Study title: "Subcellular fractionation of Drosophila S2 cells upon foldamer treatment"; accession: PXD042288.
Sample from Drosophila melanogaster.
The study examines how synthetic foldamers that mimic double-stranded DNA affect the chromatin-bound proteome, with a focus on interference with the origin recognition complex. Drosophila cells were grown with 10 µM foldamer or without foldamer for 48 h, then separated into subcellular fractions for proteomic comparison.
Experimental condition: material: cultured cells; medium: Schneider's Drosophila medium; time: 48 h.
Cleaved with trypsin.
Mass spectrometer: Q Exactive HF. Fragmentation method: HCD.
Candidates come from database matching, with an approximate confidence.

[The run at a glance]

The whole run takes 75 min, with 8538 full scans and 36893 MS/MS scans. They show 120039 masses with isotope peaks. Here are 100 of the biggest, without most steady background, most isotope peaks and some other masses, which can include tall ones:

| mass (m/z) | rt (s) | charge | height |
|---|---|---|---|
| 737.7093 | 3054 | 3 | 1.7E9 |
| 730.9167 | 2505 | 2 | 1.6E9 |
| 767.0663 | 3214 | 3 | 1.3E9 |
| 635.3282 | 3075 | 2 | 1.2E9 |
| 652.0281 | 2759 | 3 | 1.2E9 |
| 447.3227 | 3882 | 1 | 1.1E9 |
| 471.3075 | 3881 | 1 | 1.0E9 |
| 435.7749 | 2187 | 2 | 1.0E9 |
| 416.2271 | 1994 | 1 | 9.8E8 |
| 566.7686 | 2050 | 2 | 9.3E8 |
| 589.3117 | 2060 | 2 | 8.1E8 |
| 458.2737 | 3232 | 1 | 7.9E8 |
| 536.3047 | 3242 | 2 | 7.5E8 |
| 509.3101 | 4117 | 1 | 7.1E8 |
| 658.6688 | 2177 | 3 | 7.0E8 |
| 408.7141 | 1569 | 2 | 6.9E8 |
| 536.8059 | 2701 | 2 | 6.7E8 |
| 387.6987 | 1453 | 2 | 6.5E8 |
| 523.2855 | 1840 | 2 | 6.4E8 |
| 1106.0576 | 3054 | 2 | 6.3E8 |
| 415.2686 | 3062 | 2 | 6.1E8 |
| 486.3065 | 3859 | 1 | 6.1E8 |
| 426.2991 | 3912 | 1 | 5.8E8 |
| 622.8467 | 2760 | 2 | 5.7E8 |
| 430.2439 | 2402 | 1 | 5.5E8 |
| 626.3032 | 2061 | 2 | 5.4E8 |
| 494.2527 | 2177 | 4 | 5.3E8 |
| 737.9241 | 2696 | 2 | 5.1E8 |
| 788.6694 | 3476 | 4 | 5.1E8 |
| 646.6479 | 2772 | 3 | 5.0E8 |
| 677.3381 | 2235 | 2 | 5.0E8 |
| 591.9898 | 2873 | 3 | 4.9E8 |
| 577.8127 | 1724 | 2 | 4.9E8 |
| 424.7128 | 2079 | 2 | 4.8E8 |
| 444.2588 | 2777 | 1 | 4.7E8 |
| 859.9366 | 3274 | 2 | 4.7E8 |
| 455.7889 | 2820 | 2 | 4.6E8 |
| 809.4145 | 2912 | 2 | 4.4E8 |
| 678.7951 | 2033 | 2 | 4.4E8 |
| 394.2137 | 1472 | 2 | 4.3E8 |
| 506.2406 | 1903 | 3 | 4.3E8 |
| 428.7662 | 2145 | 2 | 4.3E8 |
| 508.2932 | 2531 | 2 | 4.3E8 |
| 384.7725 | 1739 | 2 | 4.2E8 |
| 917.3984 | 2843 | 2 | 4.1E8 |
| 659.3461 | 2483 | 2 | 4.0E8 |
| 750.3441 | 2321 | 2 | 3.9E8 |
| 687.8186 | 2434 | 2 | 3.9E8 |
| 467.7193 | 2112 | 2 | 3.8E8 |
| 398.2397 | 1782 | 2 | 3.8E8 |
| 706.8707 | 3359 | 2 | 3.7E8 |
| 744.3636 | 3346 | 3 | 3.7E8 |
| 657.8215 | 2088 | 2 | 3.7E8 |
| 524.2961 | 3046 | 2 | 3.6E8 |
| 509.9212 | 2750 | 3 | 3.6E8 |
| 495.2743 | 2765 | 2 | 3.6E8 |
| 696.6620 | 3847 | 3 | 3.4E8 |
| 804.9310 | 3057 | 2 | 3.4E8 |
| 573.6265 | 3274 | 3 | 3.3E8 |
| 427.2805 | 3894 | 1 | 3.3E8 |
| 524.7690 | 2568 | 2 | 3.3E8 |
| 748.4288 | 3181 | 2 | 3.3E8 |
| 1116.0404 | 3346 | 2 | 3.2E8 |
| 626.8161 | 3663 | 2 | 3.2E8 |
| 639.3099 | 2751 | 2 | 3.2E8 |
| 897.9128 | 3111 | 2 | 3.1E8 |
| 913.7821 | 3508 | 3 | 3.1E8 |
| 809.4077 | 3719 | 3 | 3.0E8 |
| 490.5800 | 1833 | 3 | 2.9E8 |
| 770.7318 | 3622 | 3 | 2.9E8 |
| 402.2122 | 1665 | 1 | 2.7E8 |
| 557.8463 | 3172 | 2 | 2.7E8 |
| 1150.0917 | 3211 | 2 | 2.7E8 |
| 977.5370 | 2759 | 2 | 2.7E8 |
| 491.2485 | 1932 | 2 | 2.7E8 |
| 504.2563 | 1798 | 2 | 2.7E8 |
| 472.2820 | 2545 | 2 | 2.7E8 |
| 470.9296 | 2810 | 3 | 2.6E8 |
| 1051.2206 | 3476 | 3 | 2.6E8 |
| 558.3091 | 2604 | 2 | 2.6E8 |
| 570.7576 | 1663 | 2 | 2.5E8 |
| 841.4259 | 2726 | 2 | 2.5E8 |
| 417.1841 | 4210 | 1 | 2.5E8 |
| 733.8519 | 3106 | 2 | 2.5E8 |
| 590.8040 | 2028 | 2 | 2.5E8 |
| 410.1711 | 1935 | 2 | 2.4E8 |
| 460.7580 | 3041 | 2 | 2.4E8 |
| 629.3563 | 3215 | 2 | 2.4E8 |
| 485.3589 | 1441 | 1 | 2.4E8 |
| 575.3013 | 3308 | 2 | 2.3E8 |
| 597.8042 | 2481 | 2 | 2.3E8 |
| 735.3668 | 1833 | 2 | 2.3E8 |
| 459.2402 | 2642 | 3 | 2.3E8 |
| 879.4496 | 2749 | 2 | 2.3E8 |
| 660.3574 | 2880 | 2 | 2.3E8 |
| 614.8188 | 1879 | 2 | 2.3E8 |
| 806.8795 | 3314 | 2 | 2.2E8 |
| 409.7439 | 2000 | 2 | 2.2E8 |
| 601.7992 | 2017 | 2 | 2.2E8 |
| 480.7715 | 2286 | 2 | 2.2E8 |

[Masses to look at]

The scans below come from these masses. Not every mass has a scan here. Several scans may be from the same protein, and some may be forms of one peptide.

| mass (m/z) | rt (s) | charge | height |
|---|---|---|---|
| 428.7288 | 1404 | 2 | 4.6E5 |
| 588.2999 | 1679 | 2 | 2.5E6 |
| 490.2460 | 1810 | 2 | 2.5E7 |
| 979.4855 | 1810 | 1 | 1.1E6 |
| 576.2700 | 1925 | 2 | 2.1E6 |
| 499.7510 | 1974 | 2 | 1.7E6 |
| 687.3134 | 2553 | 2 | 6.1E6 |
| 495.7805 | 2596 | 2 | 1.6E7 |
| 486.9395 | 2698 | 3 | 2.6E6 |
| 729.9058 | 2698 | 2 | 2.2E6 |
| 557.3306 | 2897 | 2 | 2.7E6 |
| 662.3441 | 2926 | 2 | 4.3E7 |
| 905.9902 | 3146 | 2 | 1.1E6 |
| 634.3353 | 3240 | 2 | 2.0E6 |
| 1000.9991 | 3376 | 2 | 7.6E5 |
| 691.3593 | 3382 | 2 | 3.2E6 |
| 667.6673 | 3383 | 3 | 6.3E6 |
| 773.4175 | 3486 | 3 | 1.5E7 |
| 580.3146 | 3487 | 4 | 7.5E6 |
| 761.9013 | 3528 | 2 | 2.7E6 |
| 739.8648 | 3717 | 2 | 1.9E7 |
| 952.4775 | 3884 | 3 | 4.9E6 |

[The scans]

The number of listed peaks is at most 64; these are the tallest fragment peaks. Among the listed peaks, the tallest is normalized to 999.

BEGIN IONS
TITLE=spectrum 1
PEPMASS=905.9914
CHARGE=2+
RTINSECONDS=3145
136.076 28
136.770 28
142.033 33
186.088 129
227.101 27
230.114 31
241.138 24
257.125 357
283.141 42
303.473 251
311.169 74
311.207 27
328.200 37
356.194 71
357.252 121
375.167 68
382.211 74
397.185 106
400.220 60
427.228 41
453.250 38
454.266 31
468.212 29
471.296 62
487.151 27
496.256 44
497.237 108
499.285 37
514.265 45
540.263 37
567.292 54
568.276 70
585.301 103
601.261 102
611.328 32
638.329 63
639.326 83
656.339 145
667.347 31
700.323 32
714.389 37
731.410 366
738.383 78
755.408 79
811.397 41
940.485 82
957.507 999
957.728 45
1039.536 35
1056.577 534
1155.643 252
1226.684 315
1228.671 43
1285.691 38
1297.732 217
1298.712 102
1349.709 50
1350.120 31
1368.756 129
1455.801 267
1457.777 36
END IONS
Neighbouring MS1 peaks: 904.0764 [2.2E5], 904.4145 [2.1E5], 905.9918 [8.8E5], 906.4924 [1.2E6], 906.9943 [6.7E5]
First choice: ANAVSAAAVVPEPYNPLK - 0.99
Protein: Caprin homolog (Capr, Q9I7D3)
Fragment assignments: 357.25 y(3), 471.30 y(4), 731.41 y(6), 957.51 y(8), 1056.58 y(9), 1155.64 y(10), 1226.68 y(11), 1368.76 y(13), 1455.80 y(14), 186.09 b(2), 257.13 b(3), 356.19 b(4), 514.27 b(6), 585.30 b(7), 656.34 b(8), 755.41 b(9), 454.27 y(4)-17, 714.39 y(6)-17, 940.49 y(8)-17, 496.26 b(6)-18, 497.24 b(6)-17, 567.29 b(7)-18, 568.28 b(7)-17, 638.33 b(8)-18, 738.38 b(9)-17, 328.20 a(4), 227.10 int PE, 230.11 int SAA, 375.17 int PYN, 601.26 int PEPYN, 136.08 immonium Y

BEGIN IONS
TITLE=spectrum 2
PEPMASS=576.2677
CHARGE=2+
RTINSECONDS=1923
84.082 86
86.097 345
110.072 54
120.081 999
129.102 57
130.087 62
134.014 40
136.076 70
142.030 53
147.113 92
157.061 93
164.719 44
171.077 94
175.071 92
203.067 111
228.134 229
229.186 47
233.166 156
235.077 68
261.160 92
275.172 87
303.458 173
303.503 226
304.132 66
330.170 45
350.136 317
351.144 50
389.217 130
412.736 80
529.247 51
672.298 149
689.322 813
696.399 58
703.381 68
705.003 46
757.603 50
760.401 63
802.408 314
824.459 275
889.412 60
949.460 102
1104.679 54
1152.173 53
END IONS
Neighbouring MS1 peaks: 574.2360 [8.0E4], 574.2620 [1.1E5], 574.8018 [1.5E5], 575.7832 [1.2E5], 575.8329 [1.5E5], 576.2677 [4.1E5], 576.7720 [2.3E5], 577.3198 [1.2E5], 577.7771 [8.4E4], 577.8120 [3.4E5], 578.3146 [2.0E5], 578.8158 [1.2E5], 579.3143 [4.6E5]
First choice: SDFLNGENGAK - 0.99
Protein: Caprin homolog (Capr, Q9I7D3)
Fragment assignments: 147.11 y(1), 275.17 y(3), 389.22 y(4), 689.32 y(7), 802.41 y(8), 203.07 b(2), 350.14 b(3), 129.10 y(1)-18, 130.09 y(1)-17, 672.30 y(7)-17, 175.07 a(2), 228.13 int LN, 233.17 int FL-28, 261.16 int FL, 84.08 immonium K-17, 86.10 immonium L/I, 120.08 immonium F

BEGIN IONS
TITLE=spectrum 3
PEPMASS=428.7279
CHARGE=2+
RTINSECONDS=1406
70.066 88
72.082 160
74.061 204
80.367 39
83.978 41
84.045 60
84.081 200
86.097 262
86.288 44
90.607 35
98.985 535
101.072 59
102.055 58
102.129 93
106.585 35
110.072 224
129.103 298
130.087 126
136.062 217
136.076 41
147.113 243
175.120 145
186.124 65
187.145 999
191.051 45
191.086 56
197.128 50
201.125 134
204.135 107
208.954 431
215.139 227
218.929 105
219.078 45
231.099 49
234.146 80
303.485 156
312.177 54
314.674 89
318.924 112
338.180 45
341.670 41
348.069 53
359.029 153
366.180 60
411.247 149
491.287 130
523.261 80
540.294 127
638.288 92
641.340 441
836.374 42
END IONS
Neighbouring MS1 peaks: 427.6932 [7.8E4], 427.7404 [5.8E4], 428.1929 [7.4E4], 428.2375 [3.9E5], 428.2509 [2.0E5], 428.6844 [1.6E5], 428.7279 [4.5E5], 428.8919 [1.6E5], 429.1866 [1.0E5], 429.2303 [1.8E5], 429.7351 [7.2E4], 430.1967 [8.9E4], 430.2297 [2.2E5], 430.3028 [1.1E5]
First choice: no reliable match

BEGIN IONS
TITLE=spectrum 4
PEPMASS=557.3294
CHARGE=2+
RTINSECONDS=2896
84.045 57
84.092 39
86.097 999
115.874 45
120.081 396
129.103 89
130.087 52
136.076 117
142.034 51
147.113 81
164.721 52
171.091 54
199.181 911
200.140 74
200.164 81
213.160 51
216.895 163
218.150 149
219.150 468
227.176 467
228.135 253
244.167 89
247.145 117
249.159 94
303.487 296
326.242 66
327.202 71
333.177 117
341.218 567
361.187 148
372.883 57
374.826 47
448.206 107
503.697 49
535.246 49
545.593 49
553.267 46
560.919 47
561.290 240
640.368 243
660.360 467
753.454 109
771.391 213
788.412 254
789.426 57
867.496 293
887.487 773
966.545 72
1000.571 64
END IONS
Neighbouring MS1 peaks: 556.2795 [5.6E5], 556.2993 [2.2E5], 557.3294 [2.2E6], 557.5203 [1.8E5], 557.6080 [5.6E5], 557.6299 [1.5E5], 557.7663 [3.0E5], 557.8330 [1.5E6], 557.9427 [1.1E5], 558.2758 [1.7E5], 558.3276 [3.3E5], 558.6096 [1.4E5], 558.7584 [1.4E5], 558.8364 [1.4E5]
First choice: LIVQVLDDAK - 0.99
Protein: TBC1 domain family member 23 (TBC1D23, Q9VPW9)
Fragment assignments: 147.11 y(1), 218.15 y(2), 333.18 y(3), 448.21 y(4), 561.29 y(5), 660.36 y(6), 788.41 y(7), 887.49 y(8), 1000.57 y(9), 227.18 b(2), 326.24 b(3), 129.10 y(1)-18, 130.09 y(1)-17, 200.14 y(2)-18, 771.39 y(7)-17, 199.18 a(2), 213.16 int IV, 228.14 int VQ, 327.20 int VQV, 84.05 immonium Q-17, 86.10 immonium L/I
Looks chimeric with: FVNLGIEPPK [z=2] - 244.17 y(2), 247.15 b(2), 341.22 y(3), 361.19 b(3), 640.37 y(6), 753.45 y(7), 867.50 y(8)

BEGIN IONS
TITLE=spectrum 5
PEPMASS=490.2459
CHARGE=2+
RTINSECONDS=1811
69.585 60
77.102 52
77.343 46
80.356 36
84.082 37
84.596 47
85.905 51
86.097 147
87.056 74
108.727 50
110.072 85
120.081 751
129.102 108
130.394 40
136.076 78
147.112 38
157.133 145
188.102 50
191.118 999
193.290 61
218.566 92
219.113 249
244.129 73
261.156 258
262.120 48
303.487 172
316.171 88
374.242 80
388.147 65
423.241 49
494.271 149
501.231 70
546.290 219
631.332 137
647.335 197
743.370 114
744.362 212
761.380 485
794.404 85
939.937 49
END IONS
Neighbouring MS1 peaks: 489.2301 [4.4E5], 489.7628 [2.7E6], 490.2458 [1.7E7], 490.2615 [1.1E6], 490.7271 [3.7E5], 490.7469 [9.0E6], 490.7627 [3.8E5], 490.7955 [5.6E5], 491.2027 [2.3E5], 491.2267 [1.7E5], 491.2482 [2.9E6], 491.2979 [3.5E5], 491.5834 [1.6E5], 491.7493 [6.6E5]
First choice: AFNTGDINK - 0.99
Protein: 26S proteasome non-ATPase regulatory subunit 13 (Rpn9, Q7KMP8)
Fragment assignments: 147.11 y(1), 261.16 y(2), 374.24 y(3), 546.29 y(5), 647.34 y(6), 761.38 y(7), 219.11 b(2), 129.10 y(1)-18, 244.13 y(2)-17, 743.37 y(7)-18, 191.12 a(2), 262.12 int FN, 388.15 int NTGD, 84.08 immonium K-17, 86.10 immonium L/I, 87.06 immonium N, 120.08 immonium F

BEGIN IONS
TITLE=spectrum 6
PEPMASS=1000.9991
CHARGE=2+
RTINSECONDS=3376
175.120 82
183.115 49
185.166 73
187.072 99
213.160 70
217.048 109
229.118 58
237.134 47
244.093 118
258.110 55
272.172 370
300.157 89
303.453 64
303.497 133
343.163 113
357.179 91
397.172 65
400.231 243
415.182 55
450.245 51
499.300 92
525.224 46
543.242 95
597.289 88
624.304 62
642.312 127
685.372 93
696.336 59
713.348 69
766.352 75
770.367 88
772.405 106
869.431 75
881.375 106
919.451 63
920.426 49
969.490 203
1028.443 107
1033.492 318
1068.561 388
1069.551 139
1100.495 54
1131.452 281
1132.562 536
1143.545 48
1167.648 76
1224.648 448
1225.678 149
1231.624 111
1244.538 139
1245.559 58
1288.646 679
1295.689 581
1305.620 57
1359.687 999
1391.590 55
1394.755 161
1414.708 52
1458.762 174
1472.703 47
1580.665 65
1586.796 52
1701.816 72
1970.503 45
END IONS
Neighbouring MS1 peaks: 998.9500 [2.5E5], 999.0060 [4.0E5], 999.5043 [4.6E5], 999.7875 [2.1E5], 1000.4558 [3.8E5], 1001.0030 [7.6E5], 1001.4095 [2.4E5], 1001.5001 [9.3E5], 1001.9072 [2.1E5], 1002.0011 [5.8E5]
First choice: GEIDQVAGVVNM(+15.99)SWVQPR - 0.99
Protein: 26S proteasome non-ATPase regulatory subunit 13 (Rpn9, Q7KMP8)
Fragment assignments: 175.12 y(1), 272.17 y(2), 400.23 y(3), 499.30 y(4), 685.37 y(5), 772.41 y(6), 919.45 y(7), 1033.49 y(8), 1132.56 y(9), 1231.62 y(10), 1288.65 y(11), 1359.69 y(12), 1458.76 y(13), 1586.80 y(14), 187.07 b(2), 300.16 b(3), 415.18 b(4), 543.24 b(5), 642.31 b(6), 713.35 b(7), 770.37 b(8), 869.43 b(9), 969.49 y(8)-64, 1068.56 y(9)-64, 1224.65 y(11)-64, 1295.69 y(12)-64, 1394.76 y(13)-64, 397.17 b(4)-18, 525.22 b(5)-18, 624.30 b(6)-18, 229.12 int ID, 244.09 int DQ, 343.16 int DQV, 357.18 int IDQ

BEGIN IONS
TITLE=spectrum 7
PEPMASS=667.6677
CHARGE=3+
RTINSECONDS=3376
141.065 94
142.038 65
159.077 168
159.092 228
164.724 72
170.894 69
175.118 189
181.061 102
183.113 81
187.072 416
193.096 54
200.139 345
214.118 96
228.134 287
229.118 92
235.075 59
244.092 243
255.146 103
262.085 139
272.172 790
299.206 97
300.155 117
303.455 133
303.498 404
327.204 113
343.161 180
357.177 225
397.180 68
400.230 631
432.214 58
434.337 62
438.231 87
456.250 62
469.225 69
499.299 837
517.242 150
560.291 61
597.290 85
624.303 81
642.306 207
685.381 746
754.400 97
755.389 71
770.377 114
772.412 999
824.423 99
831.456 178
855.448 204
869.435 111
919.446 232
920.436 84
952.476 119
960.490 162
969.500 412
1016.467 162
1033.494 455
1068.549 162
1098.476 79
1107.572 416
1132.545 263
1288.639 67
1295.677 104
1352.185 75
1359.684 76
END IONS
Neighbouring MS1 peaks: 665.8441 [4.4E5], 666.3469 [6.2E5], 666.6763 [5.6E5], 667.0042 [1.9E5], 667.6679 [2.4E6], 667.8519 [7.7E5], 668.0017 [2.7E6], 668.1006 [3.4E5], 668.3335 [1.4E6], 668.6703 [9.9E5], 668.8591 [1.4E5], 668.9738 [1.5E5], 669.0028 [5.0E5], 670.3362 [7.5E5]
Same neutral mass as scan 6, at another charge and at about the same time. The peaks in common include scan 6's y(4), y(5), y(6), y(7), y(8), y(9), y(11) and y(12).
First choice: GEIDQVAGVVNM(+15.99)SWVQPR - 0.99
Protein: 26S proteasome non-ATPase regulatory subunit 13 (Rpn9, Q7KMP8)
Fragment assignments: 175.12 y(1), 272.17 y(2), 400.23 y(3), 499.30 y(4), 685.38 y(5), 772.41 y(6), 919.45 y(7), 1033.49 y(8), 517.24 y(8)^2+, 1132.55 y(9), 1288.64 y(11), 1359.68 y(12), 187.07 b(2), 300.16 b(3), 642.31 b(6), 770.38 b(8), 869.44 b(9), 255.15 y(2)-17, 754.40 y(6)-18, 755.39 y(6)-17, 855.45 y(7)-64, 1016.47 y(8)-17, 1295.68 y(12)-64, 624.30 b(6)-18, 159.08 a(2), 200.14 int QV-28, 214.12 int VN, 228.13 int QV, 229.12 int ID, 235.08 int M(+15.99)S, 244.09 int DQ, 262.09 int NM(+15.99), 327.20 int VAGV, 343.16 int DQV, 357.18 int IDQ, 159.09 immonium W

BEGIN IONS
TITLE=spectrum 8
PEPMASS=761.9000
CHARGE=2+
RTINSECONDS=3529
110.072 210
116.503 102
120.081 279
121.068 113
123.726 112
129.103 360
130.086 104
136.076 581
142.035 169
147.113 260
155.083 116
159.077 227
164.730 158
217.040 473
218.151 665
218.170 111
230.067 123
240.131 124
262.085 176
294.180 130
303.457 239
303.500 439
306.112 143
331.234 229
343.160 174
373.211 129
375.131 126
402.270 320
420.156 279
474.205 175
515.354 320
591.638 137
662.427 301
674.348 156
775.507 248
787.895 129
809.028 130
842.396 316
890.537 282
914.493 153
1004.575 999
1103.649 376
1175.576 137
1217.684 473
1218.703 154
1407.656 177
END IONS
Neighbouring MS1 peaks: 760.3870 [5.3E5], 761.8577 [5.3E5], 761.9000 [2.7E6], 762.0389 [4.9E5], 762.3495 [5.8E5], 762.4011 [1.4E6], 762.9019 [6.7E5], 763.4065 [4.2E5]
First choice: TGM(+15.99)NVNDIFLAIAK - 0.99
Protein: Ras-related protein Rab5 (Rab5, Q9V3I2)
Fragment assignments: 147.11 y(1), 218.15 y(2), 331.23 y(3), 402.27 y(4), 515.35 y(5), 662.43 y(6), 775.51 y(7), 890.54 y(8), 1004.58 y(9), 1103.65 y(10), 1217.68 y(11), 159.08 b(2), 306.11 b(3), 420.16 b(4), 129.10 y(1)-18, 130.09 y(1)-17, 674.35 y(12)-17^2+, 262.09 int M(+15.99)N, 343.16 int NDI, 120.08 immonium F

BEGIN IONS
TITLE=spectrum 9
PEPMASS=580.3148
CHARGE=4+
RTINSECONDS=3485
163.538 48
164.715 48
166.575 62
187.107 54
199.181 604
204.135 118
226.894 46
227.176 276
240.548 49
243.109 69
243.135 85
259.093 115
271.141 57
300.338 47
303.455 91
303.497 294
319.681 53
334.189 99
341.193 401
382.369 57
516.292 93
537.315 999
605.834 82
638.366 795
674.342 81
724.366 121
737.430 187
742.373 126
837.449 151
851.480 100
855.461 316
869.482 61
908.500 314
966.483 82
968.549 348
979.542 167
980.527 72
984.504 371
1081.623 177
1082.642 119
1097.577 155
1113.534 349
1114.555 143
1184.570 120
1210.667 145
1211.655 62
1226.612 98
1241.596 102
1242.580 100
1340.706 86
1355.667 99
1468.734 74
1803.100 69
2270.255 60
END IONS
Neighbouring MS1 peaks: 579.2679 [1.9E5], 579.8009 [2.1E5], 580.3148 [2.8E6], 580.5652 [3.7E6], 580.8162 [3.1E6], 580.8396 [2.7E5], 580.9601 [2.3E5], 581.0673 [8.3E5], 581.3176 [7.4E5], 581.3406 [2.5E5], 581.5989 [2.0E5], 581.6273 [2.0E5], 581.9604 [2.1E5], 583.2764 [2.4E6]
First choice: IIEELRDVLEEAGNVTPVHGK - 0.99
Protein: 26S proteasome non-ATPase regulatory subunit 13 (Rpn9, Q7KMP8)
Fragment assignments: 204.14 y(2), 341.19 y(3), 537.32 y(5), 638.37 y(6), 319.68 y(6)^2+, 737.43 y(7), 851.48 y(8), 908.50 y(9), 979.54 y(10), 227.18 b(2), 869.48 b(7), 968.55 b(8), 1081.62 b(9), 1210.67 b(10), 605.83 b(10)^2+, 187.11 y(2)-17, 980.53 b(18)-18^2+, 199.18 a(2), 243.11 int AGN, 243.14 int IE, 259.09 int EE, 271.14 int GNV, 334.19 int PVH

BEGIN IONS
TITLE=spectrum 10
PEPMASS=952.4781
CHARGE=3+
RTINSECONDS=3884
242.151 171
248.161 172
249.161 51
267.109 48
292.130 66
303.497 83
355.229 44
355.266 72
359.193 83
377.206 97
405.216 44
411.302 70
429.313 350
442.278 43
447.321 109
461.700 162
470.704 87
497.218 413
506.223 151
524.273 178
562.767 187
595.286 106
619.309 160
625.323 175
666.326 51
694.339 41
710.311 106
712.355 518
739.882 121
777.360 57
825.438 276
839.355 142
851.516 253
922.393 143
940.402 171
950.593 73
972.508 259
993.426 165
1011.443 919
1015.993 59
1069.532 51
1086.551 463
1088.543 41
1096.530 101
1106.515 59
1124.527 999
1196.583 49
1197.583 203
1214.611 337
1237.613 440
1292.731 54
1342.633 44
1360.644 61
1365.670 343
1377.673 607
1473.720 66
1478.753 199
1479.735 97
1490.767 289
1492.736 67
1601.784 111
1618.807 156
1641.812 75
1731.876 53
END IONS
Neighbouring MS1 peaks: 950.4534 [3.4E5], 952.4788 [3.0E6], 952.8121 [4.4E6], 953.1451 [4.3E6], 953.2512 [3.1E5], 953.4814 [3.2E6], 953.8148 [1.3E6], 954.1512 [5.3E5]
First choice: HESLQDETALLQLYQNFLSTFETK - 0.99
Protein: 26S proteasome non-ATPase regulatory subunit 13 (Rpn9, Q7KMP8)
Fragment assignments: 248.16 y(2), 377.21 y(3), 524.27 y(4), 625.32 y(5), 712.36 y(6), 825.44 y(7), 972.51 y(8), 1086.55 y(9), 1214.61 y(10), 1377.67 y(11), 1490.77 y(12), 1618.81 y(13), 267.11 b(2), 595.29 b(5), 710.31 b(6), 839.36 b(7), 940.40 b(8), 470.70 b(8)^2+, 1011.44 b(9), 506.22 b(9)^2+, 1124.53 b(10), 562.77 b(10)^2+, 1237.61 b(11), 619.31 b(11)^2+, 1365.67 b(12), 1478.75 b(13), 739.88 b(13)^2+, 1641.81 b(14), 1015.99 b(17)^2+, 359.19 y(3)-18, 694.34 y(6)-18, 1069.53 y(9)-17, 1197.58 y(10)-17, 1360.64 y(11)-17, 1473.72 y(12)-17, 1601.78 y(13)-17, 922.39 b(8)-18, 461.70 b(8)-18^2+, 993.43 b(9)-18, 497.22 b(9)-18^2+, 1106.52 b(10)-18, 1096.53 a(10), 242.15 int LQ, 292.13 int YQ, 405.22 int QLY

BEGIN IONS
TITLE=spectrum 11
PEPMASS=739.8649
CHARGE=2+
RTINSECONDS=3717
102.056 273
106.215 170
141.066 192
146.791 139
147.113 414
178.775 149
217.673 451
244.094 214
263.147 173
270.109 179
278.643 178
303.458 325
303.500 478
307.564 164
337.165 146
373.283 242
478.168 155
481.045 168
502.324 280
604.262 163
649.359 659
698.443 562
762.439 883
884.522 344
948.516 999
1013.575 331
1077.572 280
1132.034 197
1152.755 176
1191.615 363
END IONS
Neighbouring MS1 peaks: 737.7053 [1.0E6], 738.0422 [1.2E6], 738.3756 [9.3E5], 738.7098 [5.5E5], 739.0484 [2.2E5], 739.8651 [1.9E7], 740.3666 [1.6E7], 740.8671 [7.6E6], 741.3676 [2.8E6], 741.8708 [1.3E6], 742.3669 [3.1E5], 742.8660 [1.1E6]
First choice: GTENEWLM(+15.99)ELLK - 0.99
Protein: 26S proteasome non-ATPase regulatory subunit 13 (Rpn9, Q7KMP8)
Fragment assignments: 147.11 y(1), 373.28 y(3), 502.32 y(4), 649.36 y(5), 762.44 y(6), 948.52 y(7), 1077.57 y(8), 1191.62 y(9), 698.44 y(6)-64, 884.52 y(7)-64, 1013.58 y(8)-64, 141.07 b(2)-18, 270.11 b(3)-18, 244.09 int EN, 102.06 immonium E

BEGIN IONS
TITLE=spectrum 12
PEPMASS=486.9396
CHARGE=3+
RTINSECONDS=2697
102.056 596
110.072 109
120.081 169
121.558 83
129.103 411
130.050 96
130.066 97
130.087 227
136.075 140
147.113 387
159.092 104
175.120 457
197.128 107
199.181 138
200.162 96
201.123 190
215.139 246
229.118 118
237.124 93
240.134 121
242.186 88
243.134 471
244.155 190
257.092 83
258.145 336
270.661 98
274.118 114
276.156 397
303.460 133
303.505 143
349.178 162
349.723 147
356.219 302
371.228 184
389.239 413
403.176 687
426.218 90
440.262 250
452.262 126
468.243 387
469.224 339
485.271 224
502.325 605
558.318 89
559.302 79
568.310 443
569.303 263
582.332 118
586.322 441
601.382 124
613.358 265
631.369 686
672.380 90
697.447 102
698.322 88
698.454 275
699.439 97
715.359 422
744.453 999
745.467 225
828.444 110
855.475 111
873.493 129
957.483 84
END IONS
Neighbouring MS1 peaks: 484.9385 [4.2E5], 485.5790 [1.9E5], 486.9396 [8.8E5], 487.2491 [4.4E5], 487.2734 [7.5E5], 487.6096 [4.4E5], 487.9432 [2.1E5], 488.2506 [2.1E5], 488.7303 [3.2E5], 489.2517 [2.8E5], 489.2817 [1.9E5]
First choice: KLENTELELLEK - 0.99
Protein: Caprin homolog (Capr, Q9I7D3)
Fragment assignments: 147.11 y(1), 276.16 y(2), 389.24 y(3), 502.33 y(4), 631.37 y(5), 744.45 y(6), 873.49 y(7), 242.19 b(2), 371.23 b(3), 485.27 b(4), 586.32 b(5), 715.36 b(6), 828.44 b(7), 957.48 b(8), 129.10 y(1)-18, 130.09 y(1)-17, 258.15 y(2)-18, 130.07 y(2)-17^2+, 613.36 y(5)-18, 855.48 y(7)-18, 468.24 b(4)-17, 568.31 b(5)-18, 569.30 b(5)-17, 698.32 b(6)-17, 349.18 b(6)-18^2+, 215.14 int LE-28, 243.13 int LE, 356.22 int LEL, 102.06 immonium E

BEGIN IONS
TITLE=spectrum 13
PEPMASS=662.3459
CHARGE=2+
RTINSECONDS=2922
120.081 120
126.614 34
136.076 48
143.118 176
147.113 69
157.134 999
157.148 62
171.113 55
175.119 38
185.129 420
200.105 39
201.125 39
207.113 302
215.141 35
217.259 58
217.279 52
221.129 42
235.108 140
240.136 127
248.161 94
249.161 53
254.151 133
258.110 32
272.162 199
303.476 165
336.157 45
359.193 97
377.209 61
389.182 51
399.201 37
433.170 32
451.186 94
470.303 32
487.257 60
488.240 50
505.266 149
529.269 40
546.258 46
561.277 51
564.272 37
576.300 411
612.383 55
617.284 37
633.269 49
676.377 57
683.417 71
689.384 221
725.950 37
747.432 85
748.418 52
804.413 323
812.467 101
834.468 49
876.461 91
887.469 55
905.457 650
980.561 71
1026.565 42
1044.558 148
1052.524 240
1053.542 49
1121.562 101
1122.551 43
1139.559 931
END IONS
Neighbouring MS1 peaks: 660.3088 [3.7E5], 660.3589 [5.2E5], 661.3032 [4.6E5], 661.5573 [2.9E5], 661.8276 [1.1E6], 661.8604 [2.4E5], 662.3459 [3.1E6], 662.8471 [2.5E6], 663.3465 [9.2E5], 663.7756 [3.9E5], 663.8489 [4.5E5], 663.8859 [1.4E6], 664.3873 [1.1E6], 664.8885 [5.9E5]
First choice: AISFTDIAQETK - 0.99
Protein: 26S proteasome non-ATPase regulatory subunit 13 (Rpn9, Q7KMP8)
Fragment assignments: 147.11 y(1), 248.16 y(2), 505.27 y(4), 576.30 y(5), 689.38 y(6), 804.41 y(7), 905.46 y(8), 1052.52 y(9), 1139.56 y(10), 185.13 b(2), 272.16 b(3), 359.19 y(3)-18, 487.26 y(4)-18, 488.24 y(4)-17, 561.28 y(10)-18^2+, 254.15 b(3)-18, 157.13 a(2), 200.11 int AQ, 201.13 int IS, 207.11 int SF-28, 235.11 int SF, 258.11 int QE, 336.16 int SFT, 451.19 int SFTD, 120.08 immonium F

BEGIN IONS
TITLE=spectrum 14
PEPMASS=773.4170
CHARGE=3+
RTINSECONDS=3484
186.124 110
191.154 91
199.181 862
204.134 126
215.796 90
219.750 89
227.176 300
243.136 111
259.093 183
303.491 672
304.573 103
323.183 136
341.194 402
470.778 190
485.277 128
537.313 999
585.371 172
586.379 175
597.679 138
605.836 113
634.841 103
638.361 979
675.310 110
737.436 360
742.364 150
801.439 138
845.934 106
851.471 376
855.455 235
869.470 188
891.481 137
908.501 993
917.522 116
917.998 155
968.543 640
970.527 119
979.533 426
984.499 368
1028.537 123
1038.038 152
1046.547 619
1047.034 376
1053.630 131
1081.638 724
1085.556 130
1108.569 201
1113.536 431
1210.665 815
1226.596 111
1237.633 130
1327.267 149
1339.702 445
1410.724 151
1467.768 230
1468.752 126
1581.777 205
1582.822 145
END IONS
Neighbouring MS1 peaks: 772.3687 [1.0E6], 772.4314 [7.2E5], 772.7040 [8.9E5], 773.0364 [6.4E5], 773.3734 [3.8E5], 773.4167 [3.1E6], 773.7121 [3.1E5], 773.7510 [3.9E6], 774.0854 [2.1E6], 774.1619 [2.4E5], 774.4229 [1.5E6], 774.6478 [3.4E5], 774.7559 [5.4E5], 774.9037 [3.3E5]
Same neutral mass as scan 9, in a different charge state and at about the same time. Shared peaks include scan 9's y(2), y(3), y(5), y(6), y(7), y(8), y(9) and y(10).
First choice: IIEELRDVLEEAGNVTPVHGK - 0.99
Protein: 26S proteasome non-ATPase regulatory subunit 13 (Rpn9, Q7KMP8)
Fragment assignments: 204.13 y(2), 341.19 y(3), 537.31 y(5), 638.36 y(6), 737.44 y(7), 851.47 y(8), 908.50 y(9), 979.53 y(10), 1108.57 y(11), 1237.63 y(12), 1046.55 y(19)^2+, 227.18 b(2), 869.47 b(7), 968.54 b(8), 1081.64 b(9), 1210.67 b(10), 605.84 b(10)^2+, 1339.70 b(11), 1410.72 b(12), 1467.77 b(13), 891.48 b(16)^2+, 186.12 y(2)-18, 323.18 y(3)-18, 1038.04 y(19)-17^2+, 199.18 a(2), 1053.63 a(9), 243.14 int IE, 259.09 int EE

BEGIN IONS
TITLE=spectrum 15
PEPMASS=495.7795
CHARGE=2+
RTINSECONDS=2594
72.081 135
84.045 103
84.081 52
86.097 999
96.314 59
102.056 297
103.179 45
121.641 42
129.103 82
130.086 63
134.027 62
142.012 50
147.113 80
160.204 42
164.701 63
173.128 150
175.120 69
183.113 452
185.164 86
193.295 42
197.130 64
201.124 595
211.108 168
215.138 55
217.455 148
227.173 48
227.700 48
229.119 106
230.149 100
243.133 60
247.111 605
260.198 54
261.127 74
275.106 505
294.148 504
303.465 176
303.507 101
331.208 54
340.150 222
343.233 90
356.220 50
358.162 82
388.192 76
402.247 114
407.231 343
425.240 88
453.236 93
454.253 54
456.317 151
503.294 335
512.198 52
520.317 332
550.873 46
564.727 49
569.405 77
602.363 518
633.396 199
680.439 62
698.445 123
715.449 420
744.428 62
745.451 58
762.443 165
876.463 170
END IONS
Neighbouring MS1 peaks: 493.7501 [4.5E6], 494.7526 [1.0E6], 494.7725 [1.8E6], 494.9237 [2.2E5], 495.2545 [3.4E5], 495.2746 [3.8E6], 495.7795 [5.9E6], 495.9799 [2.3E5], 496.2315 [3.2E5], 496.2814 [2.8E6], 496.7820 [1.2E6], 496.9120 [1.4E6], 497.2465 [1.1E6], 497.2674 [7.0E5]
First choice: EVELLIM(+15.99)K - 0.99
Protein: 26S proteasome non-ATPase regulatory subunit 13 (Rpn9, Q7KMP8)
Fragment assignments: 147.11 y(1), 294.15 y(2), 407.23 y(3), 520.32 y(4), 633.40 y(5), 762.44 y(6), 229.12 b(2), 358.16 b(3), 129.10 y(1)-18, 130.09 y(1)-17, 230.15 y(2)-64, 343.23 y(3)-64, 456.32 y(4)-64, 503.29 y(4)-17, 569.41 y(5)-64, 698.45 y(6)-64, 744.43 y(6)-18, 211.11 b(2)-18, 340.15 b(3)-18, 453.24 b(4)-18, 102.06 a(1), 201.12 a(2), 215.14 int EL-28, 243.13 int EL, 261.13 int IM(+15.99), 356.22 int ELL, 72.08 immonium V, 84.05 immonium E-18, 84.08 immonium K-17, 86.10 immonium L/I

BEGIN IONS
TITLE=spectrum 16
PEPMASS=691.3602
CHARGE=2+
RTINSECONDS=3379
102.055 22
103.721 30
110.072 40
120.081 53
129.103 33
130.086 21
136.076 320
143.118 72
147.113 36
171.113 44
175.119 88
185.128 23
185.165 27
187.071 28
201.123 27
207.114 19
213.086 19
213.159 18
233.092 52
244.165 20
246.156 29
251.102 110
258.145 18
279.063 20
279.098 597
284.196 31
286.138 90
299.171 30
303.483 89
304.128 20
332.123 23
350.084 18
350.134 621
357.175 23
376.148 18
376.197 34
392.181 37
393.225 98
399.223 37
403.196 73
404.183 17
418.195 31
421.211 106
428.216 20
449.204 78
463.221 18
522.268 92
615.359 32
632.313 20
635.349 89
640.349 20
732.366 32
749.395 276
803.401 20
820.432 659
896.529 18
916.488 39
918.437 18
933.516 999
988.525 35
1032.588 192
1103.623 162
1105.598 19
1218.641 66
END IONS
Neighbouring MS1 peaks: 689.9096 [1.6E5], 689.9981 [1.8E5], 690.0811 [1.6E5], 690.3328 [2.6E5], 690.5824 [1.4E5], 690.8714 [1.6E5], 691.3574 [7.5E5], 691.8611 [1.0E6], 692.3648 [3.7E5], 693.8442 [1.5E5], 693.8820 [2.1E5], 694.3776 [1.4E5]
First choice: YDAVLANLEFAR - 0.99
Protein: Caprin homolog (Capr, Q9I7D3)
Fragment assignments: 175.12 y(1), 246.16 y(2), 393.23 y(3), 522.27 y(4), 635.35 y(5), 749.40 y(6), 820.43 y(7), 933.52 y(8), 1032.59 y(9), 1103.62 y(10), 1218.64 y(11), 279.10 b(2), 350.13 b(3), 449.20 b(4), 376.20 y(3)-17, 732.37 y(6)-17, 803.40 y(7)-17, 916.49 y(8)-17, 332.12 b(3)-18, 251.10 a(2), 421.21 a(4), 143.12 int AV-28, 171.11 int AV, 185.13 int LA, 185.17 int VL-28, 187.07 int DA, 213.16 int VL, 284.20 int AVL, 286.14 int DAV, 299.17 int LAN, 357.18 int NLE, 399.22 int DAVL, 428.22 int ANLE, 102.06 immonium E, 120.08 immonium F, 136.08 immonium Y

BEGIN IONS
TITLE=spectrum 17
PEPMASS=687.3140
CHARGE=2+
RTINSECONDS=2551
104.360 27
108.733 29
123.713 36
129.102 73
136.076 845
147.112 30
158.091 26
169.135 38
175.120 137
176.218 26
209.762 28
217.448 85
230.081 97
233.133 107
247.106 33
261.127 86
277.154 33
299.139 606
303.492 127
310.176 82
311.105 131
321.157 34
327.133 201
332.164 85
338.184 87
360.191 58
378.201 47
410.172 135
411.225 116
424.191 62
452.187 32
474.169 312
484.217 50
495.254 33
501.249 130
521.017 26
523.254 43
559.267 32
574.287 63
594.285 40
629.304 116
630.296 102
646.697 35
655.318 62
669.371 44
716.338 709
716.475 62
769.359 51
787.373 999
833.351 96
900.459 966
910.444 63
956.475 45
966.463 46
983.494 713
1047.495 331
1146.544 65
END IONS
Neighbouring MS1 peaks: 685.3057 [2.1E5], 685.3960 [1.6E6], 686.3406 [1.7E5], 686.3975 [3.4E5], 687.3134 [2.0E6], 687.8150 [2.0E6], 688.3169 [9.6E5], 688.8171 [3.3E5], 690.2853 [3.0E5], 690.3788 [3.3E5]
First choice: YYM(+15.99)LASQYYR - 0.99
Protein: 26S proteasome non-ATPase regulatory subunit 13 (Rpn9, Q7KMP8)
Fragment assignments: 175.12 y(1), 338.18 y(2), 501.25 y(3), 629.30 y(4), 716.34 y(5), 787.37 y(6), 900.46 y(7), 1047.50 y(8), 327.13 b(2), 474.17 b(3), 158.09 y(1)-17, 321.16 y(2)-17, 484.22 y(3)-17, 769.36 y(6)-18, 983.49 y(8)-64, 410.17 b(3)-64, 523.25 b(4)-64, 299.14 a(2), 655.32 precursor-64^2+, 233.13 int M(+15.99)L-28, 261.13 int M(+15.99)L, 311.11 int YM(+15.99), 332.16 int M(+15.99)LA, 424.19 int YM(+15.99)L, 136.08 immonium Y

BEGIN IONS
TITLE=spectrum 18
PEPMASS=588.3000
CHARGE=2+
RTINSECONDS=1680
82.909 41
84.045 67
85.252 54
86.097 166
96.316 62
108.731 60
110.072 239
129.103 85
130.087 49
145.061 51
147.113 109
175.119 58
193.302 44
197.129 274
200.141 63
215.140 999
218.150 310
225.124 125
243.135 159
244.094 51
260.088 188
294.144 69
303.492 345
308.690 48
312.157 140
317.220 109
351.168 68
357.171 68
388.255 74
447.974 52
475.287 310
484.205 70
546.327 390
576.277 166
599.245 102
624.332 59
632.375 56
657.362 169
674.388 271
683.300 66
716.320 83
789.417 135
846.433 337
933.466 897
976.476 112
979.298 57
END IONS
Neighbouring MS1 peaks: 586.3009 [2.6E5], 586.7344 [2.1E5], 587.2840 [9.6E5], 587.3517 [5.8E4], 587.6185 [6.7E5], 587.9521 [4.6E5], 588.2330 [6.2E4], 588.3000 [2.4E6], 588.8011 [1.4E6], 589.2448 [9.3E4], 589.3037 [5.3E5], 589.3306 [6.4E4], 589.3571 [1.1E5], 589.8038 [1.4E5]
First choice: ELSGDQASAVAK - 0.99
Protein: Caprin homolog (Capr, Q9I7D3)
Fragment assignments: 147.11 y(1), 218.15 y(2), 317.22 y(3), 388.26 y(4), 475.29 y(5), 546.33 y(6), 674.39 y(7), 789.42 y(8), 846.43 y(9), 933.47 y(10), 243.14 b(2), 129.10 y(1)-18, 130.09 y(1)-17, 200.14 y(2)-18, 657.36 y(7)-17, 225.12 b(2)-18, 312.16 b(3)-18, 484.21 b(5)-18, 683.30 b(7)-18, 215.14 a(2), 145.06 int SG, 244.09 int DQ, 260.09 int SGD, 84.05 immonium E-18, 86.10 immonium L/I

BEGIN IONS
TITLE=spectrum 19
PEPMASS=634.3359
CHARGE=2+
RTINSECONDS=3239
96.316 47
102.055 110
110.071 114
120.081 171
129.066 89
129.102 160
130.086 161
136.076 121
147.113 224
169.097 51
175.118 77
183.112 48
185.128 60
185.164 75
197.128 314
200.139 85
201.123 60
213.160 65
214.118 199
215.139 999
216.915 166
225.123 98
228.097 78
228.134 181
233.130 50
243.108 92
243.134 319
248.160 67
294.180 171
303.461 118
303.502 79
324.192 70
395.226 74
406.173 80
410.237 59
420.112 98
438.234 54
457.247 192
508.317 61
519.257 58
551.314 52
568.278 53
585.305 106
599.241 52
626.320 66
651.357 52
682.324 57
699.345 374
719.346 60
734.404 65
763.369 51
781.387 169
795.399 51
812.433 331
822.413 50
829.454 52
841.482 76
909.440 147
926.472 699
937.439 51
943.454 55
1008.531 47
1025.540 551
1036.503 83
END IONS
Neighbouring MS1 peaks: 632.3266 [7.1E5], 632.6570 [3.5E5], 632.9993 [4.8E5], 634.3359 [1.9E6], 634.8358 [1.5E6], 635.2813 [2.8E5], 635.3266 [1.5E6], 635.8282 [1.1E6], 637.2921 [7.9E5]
First choice: EIVNLNQYFK - 0.99
Protein: TBC1 domain family member 23 (TBC1D23, Q9VPW9)
Fragment assignments: 147.11 y(1), 294.18 y(2), 457.25 y(3), 585.31 y(4), 699.35 y(5), 812.43 y(6), 926.47 y(7), 1025.54 y(8), 243.13 b(2), 129.10 y(1)-18, 130.09 y(1)-17, 568.28 y(4)-17, 682.32 y(5)-17, 795.40 y(6)-17, 909.44 y(7)-17, 225.12 b(2)-18, 324.19 b(3)-18, 438.23 b(4)-18, 551.31 b(5)-18, 102.06 a(1), 215.14 a(2), 185.16 int IV-28, 200.14 int NL-28, 213.16 int IV, 214.12 int VN, 228.13 int NL, 243.11 int NQ, 406.17 int NQY, 519.26 int LNQY, 120.08 immonium F, 136.08 immonium Y

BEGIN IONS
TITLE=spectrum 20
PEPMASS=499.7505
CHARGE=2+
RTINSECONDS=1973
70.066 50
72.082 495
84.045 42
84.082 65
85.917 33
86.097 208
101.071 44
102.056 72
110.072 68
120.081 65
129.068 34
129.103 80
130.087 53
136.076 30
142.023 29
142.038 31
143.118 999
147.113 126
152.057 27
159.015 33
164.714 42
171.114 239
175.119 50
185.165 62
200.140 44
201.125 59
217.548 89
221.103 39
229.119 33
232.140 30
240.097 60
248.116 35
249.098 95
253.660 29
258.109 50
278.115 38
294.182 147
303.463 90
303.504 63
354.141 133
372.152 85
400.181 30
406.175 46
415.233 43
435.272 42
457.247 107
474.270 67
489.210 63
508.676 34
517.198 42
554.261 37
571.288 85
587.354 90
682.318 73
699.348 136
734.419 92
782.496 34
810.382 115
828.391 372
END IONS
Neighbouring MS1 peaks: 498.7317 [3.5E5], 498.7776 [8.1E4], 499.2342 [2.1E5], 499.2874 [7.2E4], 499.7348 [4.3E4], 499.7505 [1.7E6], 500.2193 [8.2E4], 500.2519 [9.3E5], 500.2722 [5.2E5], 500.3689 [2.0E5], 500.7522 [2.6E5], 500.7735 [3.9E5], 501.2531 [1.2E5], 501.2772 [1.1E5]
First choice: AVEQNYFK - 0.99
Protein: Caprin homolog (Capr, Q9I7D3)
Fragment assignments: 147.11 y(1), 294.18 y(2), 457.25 y(3), 571.29 y(4), 699.35 y(5), 828.39 y(6), 171.11 b(2), 129.10 y(1)-18, 130.09 y(1)-17, 554.26 y(4)-17, 682.32 y(5)-17, 810.38 y(6)-18, 143.12 a(2), 201.13 int VE-28, 229.12 int VE, 240.10 int EQ-18, 258.11 int EQ, 278.12 int NY, 354.14 int EQN-18, 372.15 int EQN, 406.18 int QNY, 72.08 immonium V, 84.05 immonium E-18, 84.08 immonium K-17, 101.07 immonium Q, 102.06 immonium E, 120.08 immonium F, 136.08 immonium Y

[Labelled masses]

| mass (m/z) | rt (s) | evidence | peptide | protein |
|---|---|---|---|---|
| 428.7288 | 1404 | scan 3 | unlabelled | - |
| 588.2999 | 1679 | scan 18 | ELSGDQASAVAK | Capr |
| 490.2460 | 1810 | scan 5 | AFNTGDINK | Rpn9 |
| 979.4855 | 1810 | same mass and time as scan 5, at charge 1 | AFNTGDINK | Rpn9 |
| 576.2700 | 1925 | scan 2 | SDFLNGENGAK | Capr |
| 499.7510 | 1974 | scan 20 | AVEQNYFK | Capr |
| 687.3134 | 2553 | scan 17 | YYM(+15.99)LASQYYR | Rpn9 |
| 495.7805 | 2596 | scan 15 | EVELLIM(+15.99)K | Rpn9 |
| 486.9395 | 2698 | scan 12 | KLENTELELLEK | Capr |
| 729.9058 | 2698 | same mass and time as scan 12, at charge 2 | KLENTELELLEK | Capr |
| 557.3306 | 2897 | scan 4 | LIVQVLDDAK | TBC1D23 |
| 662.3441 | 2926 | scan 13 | AISFTDIAQETK | Rpn9 |
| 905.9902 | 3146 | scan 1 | ANAVSAAAVVPEPYNPLK | Capr |
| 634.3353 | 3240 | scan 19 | EIVNLNQYFK | TBC1D23 |
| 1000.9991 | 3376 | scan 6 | GEIDQVAGVVNM(+15.99)SWVQPR | Rpn9 |
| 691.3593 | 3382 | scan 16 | YDAVLANLEFAR | Capr |
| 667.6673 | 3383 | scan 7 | GEIDQVAGVVNM(+15.99)SWVQPR | Rpn9 |
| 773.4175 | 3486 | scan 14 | IIEELRDVLEEAGNVTPVHGK | Rpn9 |
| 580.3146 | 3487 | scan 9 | IIEELRDVLEEAGNVTPVHGK | Rpn9 |
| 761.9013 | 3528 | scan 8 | TGM(+15.99)NVNDIFLAIAK | Rab5 |
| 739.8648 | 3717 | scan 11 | GTENEWLM(+15.99)ELLK | Rpn9 |
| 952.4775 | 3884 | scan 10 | HESLQDETALLQLYQNFLSTFETK | Rpn9 |

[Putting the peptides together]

- Scans 1, 2, 12, 16, 18 and 20: 6 peptides of Caprin homolog (Capr, Q9I7D3). These scans cover residues 93-110, 142-165, 221-243 and 487-494 of its 961 residues.
- Scans 4 and 19: 2 peptides of TBC1 domain family member 23 (TBC1D23, Q9VPW9). These scans cover residues 570-579 and 680-689 of its 689 residues.
- Scans 5, 6, 7, 9, 10, 11, 13, 14, 15 and 17: 8 peptides of 26S proteasome non-ATPase regulatory subunit 13 (Rpn9, Q7KMP8). These scans cover residues 52-75, 140-170, 232-252, 295-306, 311-318 and 327-344 of its 382 residues.